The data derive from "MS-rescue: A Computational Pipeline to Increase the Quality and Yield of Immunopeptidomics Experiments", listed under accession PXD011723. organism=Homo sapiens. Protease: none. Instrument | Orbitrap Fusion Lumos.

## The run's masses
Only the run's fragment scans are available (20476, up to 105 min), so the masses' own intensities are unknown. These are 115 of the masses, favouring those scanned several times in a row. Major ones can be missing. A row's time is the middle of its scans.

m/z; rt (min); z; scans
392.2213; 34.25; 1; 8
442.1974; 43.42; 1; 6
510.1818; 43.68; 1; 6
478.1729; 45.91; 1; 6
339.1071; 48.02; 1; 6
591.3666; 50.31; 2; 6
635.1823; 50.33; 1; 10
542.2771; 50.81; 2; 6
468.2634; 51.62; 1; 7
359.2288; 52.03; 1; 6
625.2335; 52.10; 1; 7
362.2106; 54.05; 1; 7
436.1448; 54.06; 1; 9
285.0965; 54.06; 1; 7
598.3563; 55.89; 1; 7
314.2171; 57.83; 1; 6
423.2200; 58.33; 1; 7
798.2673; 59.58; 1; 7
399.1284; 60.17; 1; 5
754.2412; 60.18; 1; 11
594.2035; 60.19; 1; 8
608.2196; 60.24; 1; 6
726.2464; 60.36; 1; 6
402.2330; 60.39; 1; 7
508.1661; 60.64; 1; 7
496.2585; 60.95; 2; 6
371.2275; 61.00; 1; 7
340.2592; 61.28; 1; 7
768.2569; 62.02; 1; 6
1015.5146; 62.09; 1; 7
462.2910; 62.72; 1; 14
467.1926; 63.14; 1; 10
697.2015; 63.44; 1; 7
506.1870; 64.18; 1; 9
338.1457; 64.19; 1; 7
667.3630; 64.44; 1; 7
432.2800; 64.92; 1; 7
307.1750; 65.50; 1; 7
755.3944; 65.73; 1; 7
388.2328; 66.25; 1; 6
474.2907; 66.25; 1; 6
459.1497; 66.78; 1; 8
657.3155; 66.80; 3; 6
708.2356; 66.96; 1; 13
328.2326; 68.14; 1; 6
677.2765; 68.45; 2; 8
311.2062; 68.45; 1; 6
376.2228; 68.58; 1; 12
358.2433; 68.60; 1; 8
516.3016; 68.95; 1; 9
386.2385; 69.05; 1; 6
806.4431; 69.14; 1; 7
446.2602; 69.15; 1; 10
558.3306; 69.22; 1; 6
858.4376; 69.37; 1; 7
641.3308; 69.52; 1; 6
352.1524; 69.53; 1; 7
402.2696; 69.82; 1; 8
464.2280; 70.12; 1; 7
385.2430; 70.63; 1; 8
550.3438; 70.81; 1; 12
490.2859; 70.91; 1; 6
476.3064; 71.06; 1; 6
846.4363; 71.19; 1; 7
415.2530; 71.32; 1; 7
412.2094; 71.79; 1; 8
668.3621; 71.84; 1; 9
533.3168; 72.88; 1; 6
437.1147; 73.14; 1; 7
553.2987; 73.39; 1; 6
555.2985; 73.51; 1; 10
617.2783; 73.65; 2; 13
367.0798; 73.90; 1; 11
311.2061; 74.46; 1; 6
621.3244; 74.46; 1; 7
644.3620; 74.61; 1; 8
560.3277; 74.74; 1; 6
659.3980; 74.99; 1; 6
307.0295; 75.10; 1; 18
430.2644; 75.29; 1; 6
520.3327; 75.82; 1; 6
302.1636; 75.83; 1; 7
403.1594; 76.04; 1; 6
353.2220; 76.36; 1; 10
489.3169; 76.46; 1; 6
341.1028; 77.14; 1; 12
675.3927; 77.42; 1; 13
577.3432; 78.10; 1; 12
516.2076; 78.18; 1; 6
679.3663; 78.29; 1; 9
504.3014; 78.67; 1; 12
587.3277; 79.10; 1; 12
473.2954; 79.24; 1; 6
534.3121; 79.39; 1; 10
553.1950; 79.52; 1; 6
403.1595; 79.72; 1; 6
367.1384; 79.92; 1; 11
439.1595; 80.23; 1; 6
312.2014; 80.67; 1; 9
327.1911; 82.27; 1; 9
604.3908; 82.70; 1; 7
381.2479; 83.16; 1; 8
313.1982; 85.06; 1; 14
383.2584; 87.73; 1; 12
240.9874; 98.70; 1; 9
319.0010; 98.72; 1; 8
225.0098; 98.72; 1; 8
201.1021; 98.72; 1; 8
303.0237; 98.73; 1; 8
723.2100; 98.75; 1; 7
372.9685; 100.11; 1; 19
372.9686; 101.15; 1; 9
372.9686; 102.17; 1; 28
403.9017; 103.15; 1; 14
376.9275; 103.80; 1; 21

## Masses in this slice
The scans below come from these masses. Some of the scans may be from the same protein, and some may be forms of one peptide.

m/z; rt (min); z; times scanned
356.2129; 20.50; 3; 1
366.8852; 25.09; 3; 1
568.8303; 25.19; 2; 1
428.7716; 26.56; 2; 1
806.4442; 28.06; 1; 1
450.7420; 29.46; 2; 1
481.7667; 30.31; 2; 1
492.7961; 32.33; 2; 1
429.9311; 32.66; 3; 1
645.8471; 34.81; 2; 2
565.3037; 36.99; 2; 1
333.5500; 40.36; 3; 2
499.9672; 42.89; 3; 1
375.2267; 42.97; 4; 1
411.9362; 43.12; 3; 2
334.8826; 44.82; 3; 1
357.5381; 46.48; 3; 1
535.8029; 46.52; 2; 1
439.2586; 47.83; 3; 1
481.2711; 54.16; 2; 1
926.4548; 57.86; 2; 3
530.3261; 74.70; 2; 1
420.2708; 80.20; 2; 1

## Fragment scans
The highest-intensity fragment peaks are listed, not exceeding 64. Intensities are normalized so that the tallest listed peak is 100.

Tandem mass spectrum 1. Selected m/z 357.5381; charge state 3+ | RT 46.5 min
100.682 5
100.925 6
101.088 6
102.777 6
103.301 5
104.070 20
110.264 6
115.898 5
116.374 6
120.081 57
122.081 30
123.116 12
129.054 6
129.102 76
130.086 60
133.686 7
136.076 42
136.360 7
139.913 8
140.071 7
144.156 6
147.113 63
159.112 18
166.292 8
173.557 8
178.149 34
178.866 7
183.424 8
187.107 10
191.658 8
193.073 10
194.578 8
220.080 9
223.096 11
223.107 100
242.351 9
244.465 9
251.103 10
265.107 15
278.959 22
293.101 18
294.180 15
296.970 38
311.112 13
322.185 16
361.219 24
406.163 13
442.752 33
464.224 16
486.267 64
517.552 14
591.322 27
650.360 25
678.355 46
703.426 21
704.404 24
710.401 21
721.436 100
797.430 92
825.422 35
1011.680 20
Candidates: {"VSYGRLTFK": "99%"}
Protein: Glutamate dehydrogenase 2, mitochondrial (GLUD2, P49448) (or a close relative)
Peak annotations: imm F = 120.081, y1-H2O = 129.102, y1-NH3 = 130.086, imm Y = 136.076, y1 = 147.113, a2 = 159.112, b2 = 187.107, y2 = 294.180, y6 2+ = 361.219, y7 2+ = 442.752, internal SYGR = 464.224, y8 2+ = 486.267, y6-H2O = 703.426, y6-NH3 = 704.404, y6 = 721.436

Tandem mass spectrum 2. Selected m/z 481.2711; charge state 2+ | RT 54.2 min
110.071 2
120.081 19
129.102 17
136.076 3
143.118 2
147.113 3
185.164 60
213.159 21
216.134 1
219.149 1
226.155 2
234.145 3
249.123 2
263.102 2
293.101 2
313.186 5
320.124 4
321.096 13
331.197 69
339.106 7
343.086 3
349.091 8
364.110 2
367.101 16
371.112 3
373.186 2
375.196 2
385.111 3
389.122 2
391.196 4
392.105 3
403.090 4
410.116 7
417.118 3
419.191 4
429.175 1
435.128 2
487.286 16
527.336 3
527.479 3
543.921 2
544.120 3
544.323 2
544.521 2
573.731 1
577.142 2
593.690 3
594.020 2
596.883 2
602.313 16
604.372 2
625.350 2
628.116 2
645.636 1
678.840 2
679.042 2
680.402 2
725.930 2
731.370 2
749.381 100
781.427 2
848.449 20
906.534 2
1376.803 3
Candidates: {"IVFDGVPSK": "99%"}
Protein: ATP-binding cassette sub-family E member 1 (ABCE1, P61221)
Peak annotations: imm F = 120.081, y1-H2O = 129.102, y1 = 147.113, a2 = 185.164, b2 = 213.159, y2-H2O = 216.134, y2 = 234.145, internal FD = 263.102, y3-H2O = 313.186, internal FDG = 320.124, y3 = 331.197, y7 2+ = 375.196, internal VFDG = 419.191, y5 = 487.286, y6 = 602.313, y7-H2O = 731.370, y7 = 749.381, y8 = 848.449

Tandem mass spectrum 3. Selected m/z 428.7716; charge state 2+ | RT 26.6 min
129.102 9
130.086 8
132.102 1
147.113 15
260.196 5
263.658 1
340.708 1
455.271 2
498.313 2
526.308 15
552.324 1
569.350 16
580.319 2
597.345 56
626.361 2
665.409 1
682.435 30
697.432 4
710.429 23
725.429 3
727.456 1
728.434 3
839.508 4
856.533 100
Candidates: {"RLAGGAAIK": "99%"}
Protein: Heterogeneous nuclear ribonucleoprotein D-like (HNRNPDL, O14979)
Peak annotations: y1-H2O = 129.102, y1-NH3 = 130.086, y1 = 147.113, y2 = 260.196, b6 2+ = 263.658, b5 = 455.271, a6 = 498.313, b6 = 526.308, a7 = 569.350, b7-NH3 = 580.319, b7 = 597.345, a8 = 682.435, b8 = 710.429, p = 856.533

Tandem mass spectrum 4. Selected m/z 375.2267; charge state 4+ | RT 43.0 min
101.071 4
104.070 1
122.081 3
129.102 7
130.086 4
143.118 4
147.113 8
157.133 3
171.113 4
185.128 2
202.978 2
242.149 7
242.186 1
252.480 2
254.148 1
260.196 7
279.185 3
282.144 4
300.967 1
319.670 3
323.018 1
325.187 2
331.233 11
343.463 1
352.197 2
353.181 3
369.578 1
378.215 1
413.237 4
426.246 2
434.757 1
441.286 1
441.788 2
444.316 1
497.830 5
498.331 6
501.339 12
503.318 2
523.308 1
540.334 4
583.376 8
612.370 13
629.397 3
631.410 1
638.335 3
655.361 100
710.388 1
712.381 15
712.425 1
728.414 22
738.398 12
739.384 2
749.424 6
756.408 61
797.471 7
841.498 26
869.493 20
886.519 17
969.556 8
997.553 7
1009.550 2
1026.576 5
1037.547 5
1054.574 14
Candidates: {"RVRAGDTLQGIALK": "99%"}
Protein: LysM and putative peptidoglycan-binding domain-containing protein 2 (LYSMD2, Q8IV50)
Peak annotations: imm Q = 101.071, y1-H2O = 129.102, y1-NH3 = 130.086, internal GI-CO = 143.118, y1 = 147.113, internal IA-CO = 157.133, internal GI = 171.113, internal IA = 185.128, internal LQ = 242.149, y2-H2O = 242.186, y2 = 260.196, b6-NH3 2+ = 319.670, y3 = 331.233, b10 3+ = 352.197, b8-H2O 2+ = 426.246, y4 = 444.316, y5 = 501.339, b5-NH3 = 523.308, b5 = 540.334, y6-NH3 = 612.370, y6 = 629.397, b6-NH3 = 638.335, b6 = 655.361, a7 = 728.414, b7-H2O = 738.398, b7-NH3 = 739.384, b7 = 756.408, a8 = 841.498, b8 = 869.493, a9 = 969.556, b9 = 997.553, a10 = 1026.576, b10-NH3 = 1037.547, b10 = 1054.574

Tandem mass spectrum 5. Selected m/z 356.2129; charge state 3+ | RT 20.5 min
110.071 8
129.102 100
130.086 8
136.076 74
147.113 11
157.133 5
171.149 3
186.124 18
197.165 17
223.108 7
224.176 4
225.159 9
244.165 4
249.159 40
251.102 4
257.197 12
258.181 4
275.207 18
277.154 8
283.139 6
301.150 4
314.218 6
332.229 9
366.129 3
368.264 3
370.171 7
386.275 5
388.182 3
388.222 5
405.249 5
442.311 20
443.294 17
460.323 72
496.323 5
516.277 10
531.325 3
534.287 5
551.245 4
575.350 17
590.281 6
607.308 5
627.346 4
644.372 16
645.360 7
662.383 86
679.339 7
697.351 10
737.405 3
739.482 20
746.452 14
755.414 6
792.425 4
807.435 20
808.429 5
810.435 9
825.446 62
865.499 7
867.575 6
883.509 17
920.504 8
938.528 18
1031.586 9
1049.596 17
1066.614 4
Candidates: {"KLYSDGKKK": "99%"}
Protein: Disintegrin and metalloproteinase domain-containing protein 10 (ADAM10, O14672)
Peak annotations: y1-H2O = 129.102, y1-NH3 = 130.086, imm Y = 136.076, y1 = 147.113, internal GK = 186.124, internal YS-CO = 223.108, b2-H2O = 224.176, b2-NH3 = 225.159, internal LY-CO = 249.159, internal YS = 251.102, y2-H2O = 257.197, y2-NH3 = 258.181, y2 = 275.207, internal LY = 277.154, internal DGK = 301.150, internal GKK = 314.218, internal YSD = 366.129, y3-NH3 = 386.275, internal SDGK = 388.182, b3-NH3 = 388.222, b3 = 405.249, y4-H2O = 442.311, y4-NH3 = 443.294, y4 = 460.323, y5 = 575.350, b5-NH3 = 590.281, b5 = 607.308, y6-H2O = 644.372, y6-NH3 = 645.360, y6 = 662.383, b7 = 792.425, y7-H2O = 807.435, y7 = 825.446, y8 = 938.528

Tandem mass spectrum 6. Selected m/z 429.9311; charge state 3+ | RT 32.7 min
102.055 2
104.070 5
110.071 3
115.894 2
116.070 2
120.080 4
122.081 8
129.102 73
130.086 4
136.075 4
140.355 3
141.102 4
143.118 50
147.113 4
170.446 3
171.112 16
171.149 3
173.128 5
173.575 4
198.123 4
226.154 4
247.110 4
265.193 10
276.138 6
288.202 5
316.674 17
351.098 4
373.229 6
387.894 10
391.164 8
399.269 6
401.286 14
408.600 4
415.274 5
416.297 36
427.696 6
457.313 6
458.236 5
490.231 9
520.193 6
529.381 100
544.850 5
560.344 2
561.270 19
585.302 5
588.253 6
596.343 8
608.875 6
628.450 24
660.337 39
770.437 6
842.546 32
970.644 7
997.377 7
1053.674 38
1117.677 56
Candidates: {"AVM(ox)KDVVLIRK": "99%"}
Protein: DNA-directed RNA polymerase I subunit RPA1 (POLR1A, O95602)
Peak annotations: y1-H2O = 129.102, y1-NH3 = 130.086, a2 = 143.118, y1 = 147.113, b2 = 171.112, internal VM(ox) = 247.110, y4 2+ = 265.193, internal M(ox)K = 276.138, y9 3+ = 373.229, internal M(ox)KD = 391.164, y3-NH3 = 399.269, p-CH4SO 3+ = 408.600, y3 = 416.297, internal VM(ox)KD = 490.231, y4 = 529.381, b5 = 561.270, b6-CH4SO = 596.343, y10 2+ = 608.875, y5 = 628.450, b6 = 660.337, y7 = 842.546, y8 = 970.644, y9-CH4SO = 1053.674, y9 = 1117.677

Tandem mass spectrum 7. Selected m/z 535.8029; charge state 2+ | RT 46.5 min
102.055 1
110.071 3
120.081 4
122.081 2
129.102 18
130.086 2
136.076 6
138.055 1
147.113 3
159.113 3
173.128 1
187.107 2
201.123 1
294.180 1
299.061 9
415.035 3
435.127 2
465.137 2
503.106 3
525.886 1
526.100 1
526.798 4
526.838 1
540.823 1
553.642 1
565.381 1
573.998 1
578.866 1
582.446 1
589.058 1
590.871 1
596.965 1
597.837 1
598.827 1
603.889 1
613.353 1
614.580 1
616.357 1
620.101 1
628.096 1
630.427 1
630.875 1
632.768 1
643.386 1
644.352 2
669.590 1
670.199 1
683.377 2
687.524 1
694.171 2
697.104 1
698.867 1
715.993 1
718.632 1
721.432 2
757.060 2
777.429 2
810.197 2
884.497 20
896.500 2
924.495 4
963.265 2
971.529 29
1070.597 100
Same neutral mass as scan 1, in a different charge state and at about the same time. Recurring here: scan 1's b2, y1, y2 and y6.
Candidates: {"VSYGRLTFK": "98%"}
Protein: Glutamate dehydrogenase 2, mitochondrial (GLUD2, P49448) (or a close relative)
Peak annotations: imm F = 120.081, y1-H2O = 129.102, y1-NH3 = 130.086, imm Y = 136.076, y1 = 147.113, a2 = 159.113, b2 = 187.107, y2 = 294.180, p-H2O 2+ = 526.798, y6 = 721.432, b7 = 777.429, y7 = 884.497, a8 = 896.500, b8 = 924.495, y8 = 971.529, p = 1070.597

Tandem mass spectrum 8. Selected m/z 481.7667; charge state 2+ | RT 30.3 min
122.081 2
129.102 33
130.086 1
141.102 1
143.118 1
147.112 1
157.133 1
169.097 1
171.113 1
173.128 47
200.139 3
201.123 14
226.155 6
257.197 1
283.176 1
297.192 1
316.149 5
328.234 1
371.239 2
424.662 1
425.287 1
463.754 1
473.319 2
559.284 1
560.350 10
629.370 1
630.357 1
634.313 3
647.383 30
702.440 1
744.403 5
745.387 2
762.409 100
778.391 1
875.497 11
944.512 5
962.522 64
Candidates: {"SLDSREKK": "55%", "SLDSSLRGK": "35%"}
Another sequence also explains some of the peaks.
Peak annotations, assuming the first: y1-H2O = 129.102, y1-NH3 = 130.086, y1 = 147.112, a2 = 173.128, b2 = 201.123, y2-H2O = 257.197, b3 = 316.149, b5 = 559.284, y4 = 560.350, y5-H2O = 629.370, y5-NH3 = 630.357, y5 = 647.383, y6-H2O = 744.403, y6-NH3 = 745.387, y6 = 762.409, y7 = 875.497, p = 962.522

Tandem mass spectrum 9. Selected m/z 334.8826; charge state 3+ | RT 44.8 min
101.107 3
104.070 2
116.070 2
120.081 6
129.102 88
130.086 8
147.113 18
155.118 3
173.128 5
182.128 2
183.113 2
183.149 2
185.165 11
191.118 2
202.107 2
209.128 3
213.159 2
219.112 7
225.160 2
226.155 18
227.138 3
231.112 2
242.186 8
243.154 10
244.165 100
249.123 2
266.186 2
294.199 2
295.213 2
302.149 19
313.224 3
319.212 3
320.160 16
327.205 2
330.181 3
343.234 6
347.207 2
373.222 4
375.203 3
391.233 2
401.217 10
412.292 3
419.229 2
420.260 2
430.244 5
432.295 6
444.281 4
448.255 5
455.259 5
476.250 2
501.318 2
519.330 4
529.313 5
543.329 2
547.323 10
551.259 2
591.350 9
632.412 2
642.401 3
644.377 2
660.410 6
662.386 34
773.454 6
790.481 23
Candidates: {"VLKAFTVPK": "99%"}
Protein: Transcriptional activator Myb (MYB, P10242)
Peak annotations: imm K = 101.107, imm F = 120.081, y1-H2O = 129.102, y1-NH3 = 130.086, y1 = 147.113, a2 = 185.165, internal AF-CO = 191.118, b2 = 213.159, internal AF = 219.112, y2-H2O = 226.155, y2-NH3 = 227.138, internal FT-H2O = 231.112, internal LK = 242.186, y2 = 244.165, internal FT = 249.123, internal AFT-H2O = 302.149, internal LKA = 313.224, internal AFT = 320.160, y3 = 343.234, internal KAF = 347.207, b4 = 412.292, internal AFTV = 419.229, y4 = 444.281, internal KAFT = 448.255, y5 = 591.350, a6 = 632.412, b6-H2O = 642.401, y6-H2O = 644.377, b6 = 660.410, y6 = 662.386, y7-NH3 = 773.454, y7 = 790.481

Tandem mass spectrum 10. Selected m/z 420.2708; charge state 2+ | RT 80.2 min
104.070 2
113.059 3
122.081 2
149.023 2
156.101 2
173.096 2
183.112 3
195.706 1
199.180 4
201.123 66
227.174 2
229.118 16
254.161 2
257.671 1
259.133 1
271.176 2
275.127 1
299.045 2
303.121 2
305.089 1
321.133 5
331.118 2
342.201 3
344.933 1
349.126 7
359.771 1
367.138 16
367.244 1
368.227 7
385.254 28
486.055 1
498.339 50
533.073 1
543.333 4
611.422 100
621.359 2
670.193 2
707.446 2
Candidates: {"DIIIPLR": "60%", "DLIIRPL": "10%", "something unlisted": "30%"}
Another sequence also explains some of the peaks.
Peak annotations, assuming the first: internal II-CO = 199.180, a2 = 201.123, internal II = 227.174, b2 = 229.118, y2-NH3 = 271.176, b3 = 342.201, y3-H2O = 367.244, y3-NH3 = 368.227, y3 = 385.254, y4 = 498.339, y5 = 611.422

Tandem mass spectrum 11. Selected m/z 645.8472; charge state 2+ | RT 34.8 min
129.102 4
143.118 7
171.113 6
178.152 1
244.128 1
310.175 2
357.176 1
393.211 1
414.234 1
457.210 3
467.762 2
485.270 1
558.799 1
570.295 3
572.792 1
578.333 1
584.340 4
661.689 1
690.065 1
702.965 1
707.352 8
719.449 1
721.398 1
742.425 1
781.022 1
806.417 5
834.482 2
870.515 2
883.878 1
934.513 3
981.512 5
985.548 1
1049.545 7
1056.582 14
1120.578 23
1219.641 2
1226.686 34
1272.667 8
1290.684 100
Candidates: {"AVADKVHLM(ox)YK": "99%"}
Protein: E3 ubiquitin/ISG15 ligase TRIM25 (TRIM25, Q14258)
Peak annotations: y1-H2O = 129.102, a2 = 143.118, b2 = 171.113, y2 = 310.175, b4 = 357.176, y3-CH4SO = 393.211, internal VADK = 414.234, y3 = 457.210, y7 2+ = 467.762, b5 = 485.270, y4 = 570.295, b10 2+ = 572.792, b6 = 584.340, y5 = 707.352, b7 = 721.398, y6-CH4SO = 742.425, y6 = 806.417, b8 = 834.482, y7-CH4SO = 870.515, y7 = 934.513, b9 = 981.512, y8-CH4SO = 985.548, y8 = 1049.545, y9-CH4SO = 1056.582, y9 = 1120.578, y10 = 1219.641, p = 1290.684

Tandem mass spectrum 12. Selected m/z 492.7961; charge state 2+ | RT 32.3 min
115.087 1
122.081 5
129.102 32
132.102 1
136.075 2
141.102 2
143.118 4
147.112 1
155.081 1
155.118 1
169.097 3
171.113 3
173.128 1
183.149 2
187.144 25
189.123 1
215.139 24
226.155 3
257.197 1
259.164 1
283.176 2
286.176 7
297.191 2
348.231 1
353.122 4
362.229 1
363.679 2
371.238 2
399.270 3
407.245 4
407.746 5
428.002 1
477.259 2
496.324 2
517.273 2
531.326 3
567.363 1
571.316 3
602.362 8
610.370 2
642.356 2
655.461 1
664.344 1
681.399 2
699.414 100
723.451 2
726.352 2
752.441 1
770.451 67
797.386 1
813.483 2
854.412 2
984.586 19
Candidates: {"TLAPAIRDK": "99%"}
Protein: ATP-dependent RNA helicase DDX24 (DDX24, Q9GZR7)
Peak annotations: y1-H2O = 129.102, internal AP-CO = 141.102, y1 = 147.112, internal AP = 169.097, a2 = 187.144, b2 = 215.139, b3 = 286.176, b7 2+ = 362.229, y4 = 531.326, y5 = 602.362, y6-H2O = 681.399, y6 = 699.414, b7 = 723.451, y7-H2O = 752.441, y7 = 770.451, p = 984.586

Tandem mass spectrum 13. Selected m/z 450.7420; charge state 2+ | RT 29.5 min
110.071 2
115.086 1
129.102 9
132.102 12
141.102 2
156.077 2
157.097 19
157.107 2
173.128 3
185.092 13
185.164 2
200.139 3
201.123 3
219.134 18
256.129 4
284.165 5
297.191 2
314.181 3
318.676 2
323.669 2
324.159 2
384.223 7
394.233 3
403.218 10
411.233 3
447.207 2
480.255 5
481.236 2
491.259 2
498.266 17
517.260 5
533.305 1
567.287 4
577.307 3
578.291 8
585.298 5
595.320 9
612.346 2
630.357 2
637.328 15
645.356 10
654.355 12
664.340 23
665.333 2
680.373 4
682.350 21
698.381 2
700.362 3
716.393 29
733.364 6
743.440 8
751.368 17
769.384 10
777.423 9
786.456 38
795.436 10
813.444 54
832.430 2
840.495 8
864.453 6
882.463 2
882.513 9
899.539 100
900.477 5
Candidates: {"SPAKNPSSL": "99%"}
Protein: ATP-dependent RNA helicase DDX24 (DDX24, Q9GZR7)
Peak annotations: y1 = 132.102, a2 = 157.097, b2 = 185.092, internal AK = 200.139, y2-H2O = 201.123, y2 = 219.134, b3 = 256.129, internal PAK = 297.191, internal AKN = 314.181, b4 = 384.223, y4 = 403.218, internal PAKN = 411.233, b5-H2O = 480.255, b5-NH3 = 481.236, b5 = 498.266, y5 = 517.260, b6-H2O = 577.307, b6-NH3 = 578.291, b6 = 595.320, y6 = 645.356, a7 = 654.355, b7-H2O = 664.340, b7 = 682.350, y7-H2O = 698.381, y7 = 716.393, b8-H2O = 751.368, b8 = 769.384, y8-H2O = 795.436, y8 = 813.444, p = 900.477

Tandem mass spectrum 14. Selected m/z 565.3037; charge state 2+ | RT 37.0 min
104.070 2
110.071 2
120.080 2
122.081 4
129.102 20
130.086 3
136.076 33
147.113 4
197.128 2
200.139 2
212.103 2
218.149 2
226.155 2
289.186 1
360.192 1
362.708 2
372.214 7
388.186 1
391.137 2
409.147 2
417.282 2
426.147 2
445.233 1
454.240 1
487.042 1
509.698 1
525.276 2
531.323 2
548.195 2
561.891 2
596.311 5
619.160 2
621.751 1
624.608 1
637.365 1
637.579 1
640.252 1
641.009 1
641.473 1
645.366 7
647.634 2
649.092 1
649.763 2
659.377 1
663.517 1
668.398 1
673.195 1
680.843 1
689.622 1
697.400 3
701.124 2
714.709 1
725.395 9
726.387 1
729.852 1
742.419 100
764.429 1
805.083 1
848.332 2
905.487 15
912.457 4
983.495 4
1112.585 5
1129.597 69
Candidates: {"(pyro)-QLYPNNKAAK": "99%"}
Protein: Peptidyl-prolyl cis-trans isomerase FKBP4 (FKBP4, Q02790)
Peak annotations: y1-H2O = 129.102, y1-NH3 = 130.086, imm Y = 136.076, y1 = 147.113, a2 = 197.128, y2-H2O = 200.139, internal PN = 212.103, y2 = 218.149, y3 = 289.186, a3 = 360.192, b3 = 388.186, y4 = 417.282, internal PNNK = 454.240, internal PNNKA = 525.276, y5 = 531.323, internal PNNKAA = 596.311, y6 = 645.366, y7-NH3 = 725.395, y7 = 742.419, y8 = 905.487, b8 = 912.457, b9 = 983.495, p = 1129.597

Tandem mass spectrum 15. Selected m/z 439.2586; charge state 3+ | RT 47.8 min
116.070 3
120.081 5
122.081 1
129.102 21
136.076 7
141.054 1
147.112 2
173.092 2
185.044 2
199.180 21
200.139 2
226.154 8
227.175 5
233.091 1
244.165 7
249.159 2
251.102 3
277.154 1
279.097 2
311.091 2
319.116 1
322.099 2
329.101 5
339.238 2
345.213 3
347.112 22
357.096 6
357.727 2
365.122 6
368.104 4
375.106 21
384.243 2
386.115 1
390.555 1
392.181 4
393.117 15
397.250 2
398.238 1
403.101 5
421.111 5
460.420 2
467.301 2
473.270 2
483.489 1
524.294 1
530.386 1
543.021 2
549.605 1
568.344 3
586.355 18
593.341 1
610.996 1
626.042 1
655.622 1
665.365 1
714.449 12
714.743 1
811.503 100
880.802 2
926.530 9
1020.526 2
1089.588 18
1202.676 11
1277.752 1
Candidates: {"IIYDPKLQTPK": "99%"}
Protein: Copper-transporting ATPase 1 (ATP7A, Q04656)
Peak annotations: y1-H2O = 129.102, imm Y = 136.076, y1 = 147.112, a2 = 199.180, y2-H2O = 226.154, b2 = 227.175, y2 = 244.165, internal IY-CO = 249.159, internal YD-CO = 251.102, internal IY = 277.154, internal YD = 279.097, internal PKL = 339.238, y3 = 345.213, y6 2+ = 357.727, internal IYD = 392.181, y7-H2O 2+ = 397.250, y4 = 473.270, y5-H2O = 568.344, y5 = 586.355, y6 = 714.449, y7 = 811.503, y8 = 926.530, y9 = 1089.588, y10 = 1202.676

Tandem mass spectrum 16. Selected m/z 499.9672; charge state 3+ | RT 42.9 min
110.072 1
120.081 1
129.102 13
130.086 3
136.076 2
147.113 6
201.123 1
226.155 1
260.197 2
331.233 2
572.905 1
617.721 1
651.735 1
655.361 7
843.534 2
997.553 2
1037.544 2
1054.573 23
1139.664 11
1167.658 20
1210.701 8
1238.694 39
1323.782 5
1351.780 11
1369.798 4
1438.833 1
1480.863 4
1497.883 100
Same neutral mass as scan 4, at another charge and at about the same time. Shared peaks include that scan's b6, b9, b10, y1, y2 and y3.
Candidates: {"RVRAGDTLQGIALK": "90%"}
Protein: LysM and putative peptidoglycan-binding domain-containing protein 2 (LYSMD2, Q8IV50)
Peak annotations: b2-NH3 2+ = 120.081, y1-H2O = 129.102, y1-NH3 = 130.086, y1 = 147.113, y2 = 260.197, y3 = 331.233, b6 = 655.361, y8 = 843.534, b9 = 997.553, b10-NH3 = 1037.544, b10 = 1054.573, a11 = 1139.664, b11 = 1167.658, a12 = 1210.701, b12 = 1238.694, y13-H2O = 1323.782, b13 = 1351.780, p = 1497.883

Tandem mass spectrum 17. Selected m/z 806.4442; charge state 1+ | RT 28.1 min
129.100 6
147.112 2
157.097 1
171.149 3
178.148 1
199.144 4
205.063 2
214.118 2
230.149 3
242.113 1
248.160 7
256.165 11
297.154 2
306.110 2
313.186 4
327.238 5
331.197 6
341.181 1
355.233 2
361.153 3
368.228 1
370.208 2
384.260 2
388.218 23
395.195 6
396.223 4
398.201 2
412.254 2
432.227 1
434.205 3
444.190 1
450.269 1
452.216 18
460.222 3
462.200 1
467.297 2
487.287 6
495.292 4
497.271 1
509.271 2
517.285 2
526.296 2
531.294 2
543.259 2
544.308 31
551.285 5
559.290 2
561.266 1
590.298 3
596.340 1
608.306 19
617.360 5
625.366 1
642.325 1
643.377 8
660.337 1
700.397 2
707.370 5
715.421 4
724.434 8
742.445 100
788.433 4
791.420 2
Candidates: {"VVGVGM(ox)TK": "99%"}
Protein: Sterol carrier protein 2 (SCP2, P22307)
Peak annotations: y1 = 147.112, a2 = 171.149, b2 = 199.144, internal GVG = 214.118, y2-H2O = 230.149, y2 = 248.160, b3 = 256.165, internal GM(ox)T = 306.110, internal VGVG = 313.186, a4 = 327.238, y3-CH4SO = 331.197, b4 = 355.233, internal GVGM(ox) = 361.153, a5 = 384.260, y4-CH4SO = 388.218, y3 = 395.195, b5 = 412.254, y4-H2O = 434.205, y4 = 452.216, y5-CH4SO = 487.287, b6-CH4SO = 495.292, a6 = 531.294, y6-CH4SO = 544.308, y5 = 551.285, b6 = 559.290, y6-H2O = 590.298, b7-CH4SO = 596.340, y6 = 608.306, b7-H2O = 642.325, y7-CH4SO = 643.377, b7 = 660.337, y7 = 707.370, p-CH4SO = 742.445, p-H2O = 788.433

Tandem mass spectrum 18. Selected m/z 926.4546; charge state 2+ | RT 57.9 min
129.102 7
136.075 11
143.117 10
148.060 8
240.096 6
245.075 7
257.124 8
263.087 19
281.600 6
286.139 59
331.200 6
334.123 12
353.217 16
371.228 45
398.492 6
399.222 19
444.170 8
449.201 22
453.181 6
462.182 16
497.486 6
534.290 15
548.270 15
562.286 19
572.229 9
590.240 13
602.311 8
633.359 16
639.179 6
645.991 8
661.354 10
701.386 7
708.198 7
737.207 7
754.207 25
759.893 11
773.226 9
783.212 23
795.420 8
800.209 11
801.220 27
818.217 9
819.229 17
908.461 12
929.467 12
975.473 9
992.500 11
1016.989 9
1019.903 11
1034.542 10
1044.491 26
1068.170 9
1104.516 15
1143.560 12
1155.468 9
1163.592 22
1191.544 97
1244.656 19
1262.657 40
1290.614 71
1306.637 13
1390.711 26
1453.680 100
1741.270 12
Candidates: {"LDGIYVSEKGTVQQADE": "99%"}
Protein: Large ribosomal subunit protein uL6 (RPL9, P32969)
Peak annotations: imm Y = 136.075, y1 = 148.060, y2-H2O = 245.075, internal QQ = 257.124, y2 = 263.087, b3 = 286.139, y3 = 334.123, a4 = 371.228, b4 = 399.222, y4-H2O = 444.170, internal DGIY = 449.201, y4 = 462.182, a5 = 534.290, b5 = 562.286, y5-H2O = 572.229, y5 = 590.240, a6 = 633.359, b6 = 661.354, b14 2+ = 759.893, y9 = 975.473, y10 = 1104.516, b11 = 1163.592, y11 = 1191.544, b12-H2O = 1244.656, b12 = 1262.657, y12 = 1290.614, b13 = 1390.711, y13 = 1453.680

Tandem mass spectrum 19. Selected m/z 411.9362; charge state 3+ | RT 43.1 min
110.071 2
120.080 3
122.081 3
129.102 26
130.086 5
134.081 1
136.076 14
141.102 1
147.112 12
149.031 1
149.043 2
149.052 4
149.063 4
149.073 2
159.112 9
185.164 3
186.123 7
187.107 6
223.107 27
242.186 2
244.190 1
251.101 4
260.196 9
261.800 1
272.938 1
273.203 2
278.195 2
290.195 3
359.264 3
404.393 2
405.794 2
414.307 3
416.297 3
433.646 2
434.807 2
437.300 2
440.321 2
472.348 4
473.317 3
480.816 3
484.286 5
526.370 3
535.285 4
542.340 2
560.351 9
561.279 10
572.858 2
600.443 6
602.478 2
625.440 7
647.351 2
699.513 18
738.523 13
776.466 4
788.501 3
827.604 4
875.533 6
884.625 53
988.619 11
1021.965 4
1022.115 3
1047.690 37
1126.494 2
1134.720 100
Candidates: {"VSYGKVKLVLK": "99%"}
Protein: General transcription and DNA repair factor IIH helicase/translocase subunit XPB (ERCC3, P19447)
Peak annotations: y1-H2O = 129.102, y1-NH3 = 130.086, imm Y = 136.076, y1 = 147.112, a2 = 159.112, internal GK = 186.123, b2 = 187.107, internal SY-CO = 223.107, y2-H2O = 242.186, internal SY = 251.101, y2 = 260.196, y3 = 359.264, y7-NH3 2+ = 405.794, y7 2+ = 414.307, internal VKLV = 440.321, y4 = 472.348, b5 = 535.285, y5 = 600.443, y6 = 699.513, y7 = 827.604, b8 = 875.533, y8 = 884.625, y9 = 1047.690, y10 = 1134.720

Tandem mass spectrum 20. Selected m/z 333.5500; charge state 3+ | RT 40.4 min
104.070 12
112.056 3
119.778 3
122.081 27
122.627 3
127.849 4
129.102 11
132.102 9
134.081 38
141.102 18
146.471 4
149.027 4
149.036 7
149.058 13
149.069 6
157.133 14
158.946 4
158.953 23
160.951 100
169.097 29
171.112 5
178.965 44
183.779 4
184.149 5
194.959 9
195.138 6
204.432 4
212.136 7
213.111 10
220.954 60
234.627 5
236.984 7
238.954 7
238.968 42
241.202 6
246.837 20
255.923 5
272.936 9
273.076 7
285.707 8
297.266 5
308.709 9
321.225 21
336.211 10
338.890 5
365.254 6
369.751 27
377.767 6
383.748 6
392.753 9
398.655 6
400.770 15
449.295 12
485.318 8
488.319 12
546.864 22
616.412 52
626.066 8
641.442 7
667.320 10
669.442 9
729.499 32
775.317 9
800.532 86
Candidates: {"TPAIKRSIL": "99%"}
Protein: Transcriptional activator Myb (MYB, P10242)
Peak annotations: y1 = 132.102, a2 = 171.112, y5 2+ = 308.709, y6 2+ = 365.254, y7 2+ = 400.770, y8 2+ = 449.295, internal IKRS = 485.318, y4 = 488.319, y5 = 616.412, y6 = 729.499, y7 = 800.532

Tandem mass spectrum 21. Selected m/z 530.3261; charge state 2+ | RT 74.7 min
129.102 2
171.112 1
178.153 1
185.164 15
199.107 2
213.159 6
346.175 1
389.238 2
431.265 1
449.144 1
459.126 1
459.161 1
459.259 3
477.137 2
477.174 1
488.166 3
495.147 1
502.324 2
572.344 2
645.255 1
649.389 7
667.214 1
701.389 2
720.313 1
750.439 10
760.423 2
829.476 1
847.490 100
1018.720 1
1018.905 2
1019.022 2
Candidates: {"VLPTFILEK": "99%"}
Protein: Oxysterol-binding protein-related protein 11 (OSBPL11, Q9BXB4) (or a close relative)
Peak annotations: y1-H2O = 129.102, internal PT-CO = 171.112, a2 = 185.164, internal PT = 199.107, b2 = 213.159, internal PTF = 346.175, y3 = 389.238, internal LPTF = 459.259, y4 = 502.324, internal PTFIL = 572.344, y5 = 649.389, internal PTFILE = 701.389, y6 = 750.439, y7-H2O = 829.476, y7 = 847.490

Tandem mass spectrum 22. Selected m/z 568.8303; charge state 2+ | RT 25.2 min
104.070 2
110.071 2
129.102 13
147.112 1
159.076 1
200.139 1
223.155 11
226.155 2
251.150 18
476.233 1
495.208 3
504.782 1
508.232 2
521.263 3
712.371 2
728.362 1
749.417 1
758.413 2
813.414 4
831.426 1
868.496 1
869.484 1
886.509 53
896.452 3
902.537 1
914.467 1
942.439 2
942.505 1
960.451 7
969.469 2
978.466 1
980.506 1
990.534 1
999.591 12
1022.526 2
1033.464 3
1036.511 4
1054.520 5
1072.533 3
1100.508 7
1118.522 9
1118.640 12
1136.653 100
Candidates: {"HLPSRGITQK": "90%"}
Protein: Nuclear pore complex protein Nup205 (NUP205, Q92621)
Peak annotations: imm H = 110.071, y1-H2O = 129.102, y1 = 147.112, a2 = 223.155, b2 = 251.150, y8-H2O = 868.496, y8-NH3 = 869.484, y8 = 886.509, y9 = 999.591, p = 1136.653

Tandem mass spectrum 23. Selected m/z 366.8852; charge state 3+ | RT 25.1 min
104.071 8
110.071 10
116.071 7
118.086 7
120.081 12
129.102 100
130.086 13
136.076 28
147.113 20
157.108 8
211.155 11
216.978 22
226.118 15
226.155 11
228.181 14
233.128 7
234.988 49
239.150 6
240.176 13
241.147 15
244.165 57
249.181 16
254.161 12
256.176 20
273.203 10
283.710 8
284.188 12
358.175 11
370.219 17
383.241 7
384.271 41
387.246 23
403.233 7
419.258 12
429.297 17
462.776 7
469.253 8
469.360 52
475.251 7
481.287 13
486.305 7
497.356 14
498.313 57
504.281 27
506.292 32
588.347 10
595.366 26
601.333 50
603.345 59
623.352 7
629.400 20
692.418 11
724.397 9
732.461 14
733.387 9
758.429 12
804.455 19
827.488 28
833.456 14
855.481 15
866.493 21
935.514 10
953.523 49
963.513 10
Candidates: {"RVNKPPYPK": "99%"}
Protein: Plastin-2 (LCP1, P13796)
Peak annotations: b2-NH3 2+ = 120.081, y1-H2O = 129.102, y1-NH3 = 130.086, imm Y = 136.076, y1 = 147.113, y2-H2O = 226.155, a2 = 228.181, b2-NH3 = 239.150, b4-NH3 2+ = 241.147, y2 = 244.165, b2 = 256.176, internal PPY = 358.175, b3 = 370.219, b4-NH3 = 481.287, b4 = 498.313, y4 = 504.281, b5 = 595.366, y5 = 601.333, b6 = 692.418, a7 = 827.488, b7 = 855.481, b8-NH3 = 935.514

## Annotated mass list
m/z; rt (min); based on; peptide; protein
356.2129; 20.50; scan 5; KLYSDGKKK; ADAM10
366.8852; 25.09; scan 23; RVNKPPYPK; LCP1
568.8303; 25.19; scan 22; HLPSRGITQK; NUP205
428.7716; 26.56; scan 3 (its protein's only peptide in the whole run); RLAGGAAIK; HNRNPDL (rests on one peptide)
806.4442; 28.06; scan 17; VVGVGM(ox)TK; SCP2
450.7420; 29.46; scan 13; SPAKNPSSL; DDX24
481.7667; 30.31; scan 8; SLDSREKK (uncertain); -
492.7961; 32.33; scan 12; TLAPAIRDK; DDX24
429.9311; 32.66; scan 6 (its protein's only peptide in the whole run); AVM(ox)KDVVLIRK; POLR1A (rests on one peptide)
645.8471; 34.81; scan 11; AVADKVHLM(ox)YK; TRIM25
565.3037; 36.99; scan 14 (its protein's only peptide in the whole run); (pyro)-QLYPNNKAAK; FKBP4 (rests on one peptide)
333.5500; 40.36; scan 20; TPAIKRSIL; MYB
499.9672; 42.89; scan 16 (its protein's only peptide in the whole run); RVRAGDTLQGIALK; LYSMD2 (rests on one peptide)
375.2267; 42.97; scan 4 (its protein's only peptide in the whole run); RVRAGDTLQGIALK; LYSMD2 (rests on one peptide)
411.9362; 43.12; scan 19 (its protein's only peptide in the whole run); VSYGKVKLVLK; ERCC3 (rests on one peptide)
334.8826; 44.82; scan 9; VLKAFTVPK; MYB
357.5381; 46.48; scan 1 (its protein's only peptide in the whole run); VSYGRLTFK; GLUD2 (or a close relative) (rests on one peptide)
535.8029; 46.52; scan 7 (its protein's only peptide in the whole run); VSYGRLTFK; GLUD2 (or a close relative) (rests on one peptide)
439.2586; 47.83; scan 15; IIYDPKLQTPK; ATP7A
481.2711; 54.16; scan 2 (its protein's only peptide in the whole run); IVFDGVPSK; ABCE1 (rests on one peptide)
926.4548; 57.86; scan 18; LDGIYVSEKGTVQQADE; RPL9
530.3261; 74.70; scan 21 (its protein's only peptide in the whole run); VLPTFILEK; OSBPL11 (or a close relative) (rests on one peptide)
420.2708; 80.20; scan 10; DIIIPLR (uncertain); -

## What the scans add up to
- Scans 9 and 20: 2 peptides of Transcriptional activator Myb (MYB, P10242). These scans cover residues 452-460 and 585-593 of its 640 residues.
- Scans 12 and 13: 2 peptides of ATP-dependent RNA helicase DDX24 (DDX24, Q9GZR7). These scans cover residues 60-68 and 222-230 of its 859 residues.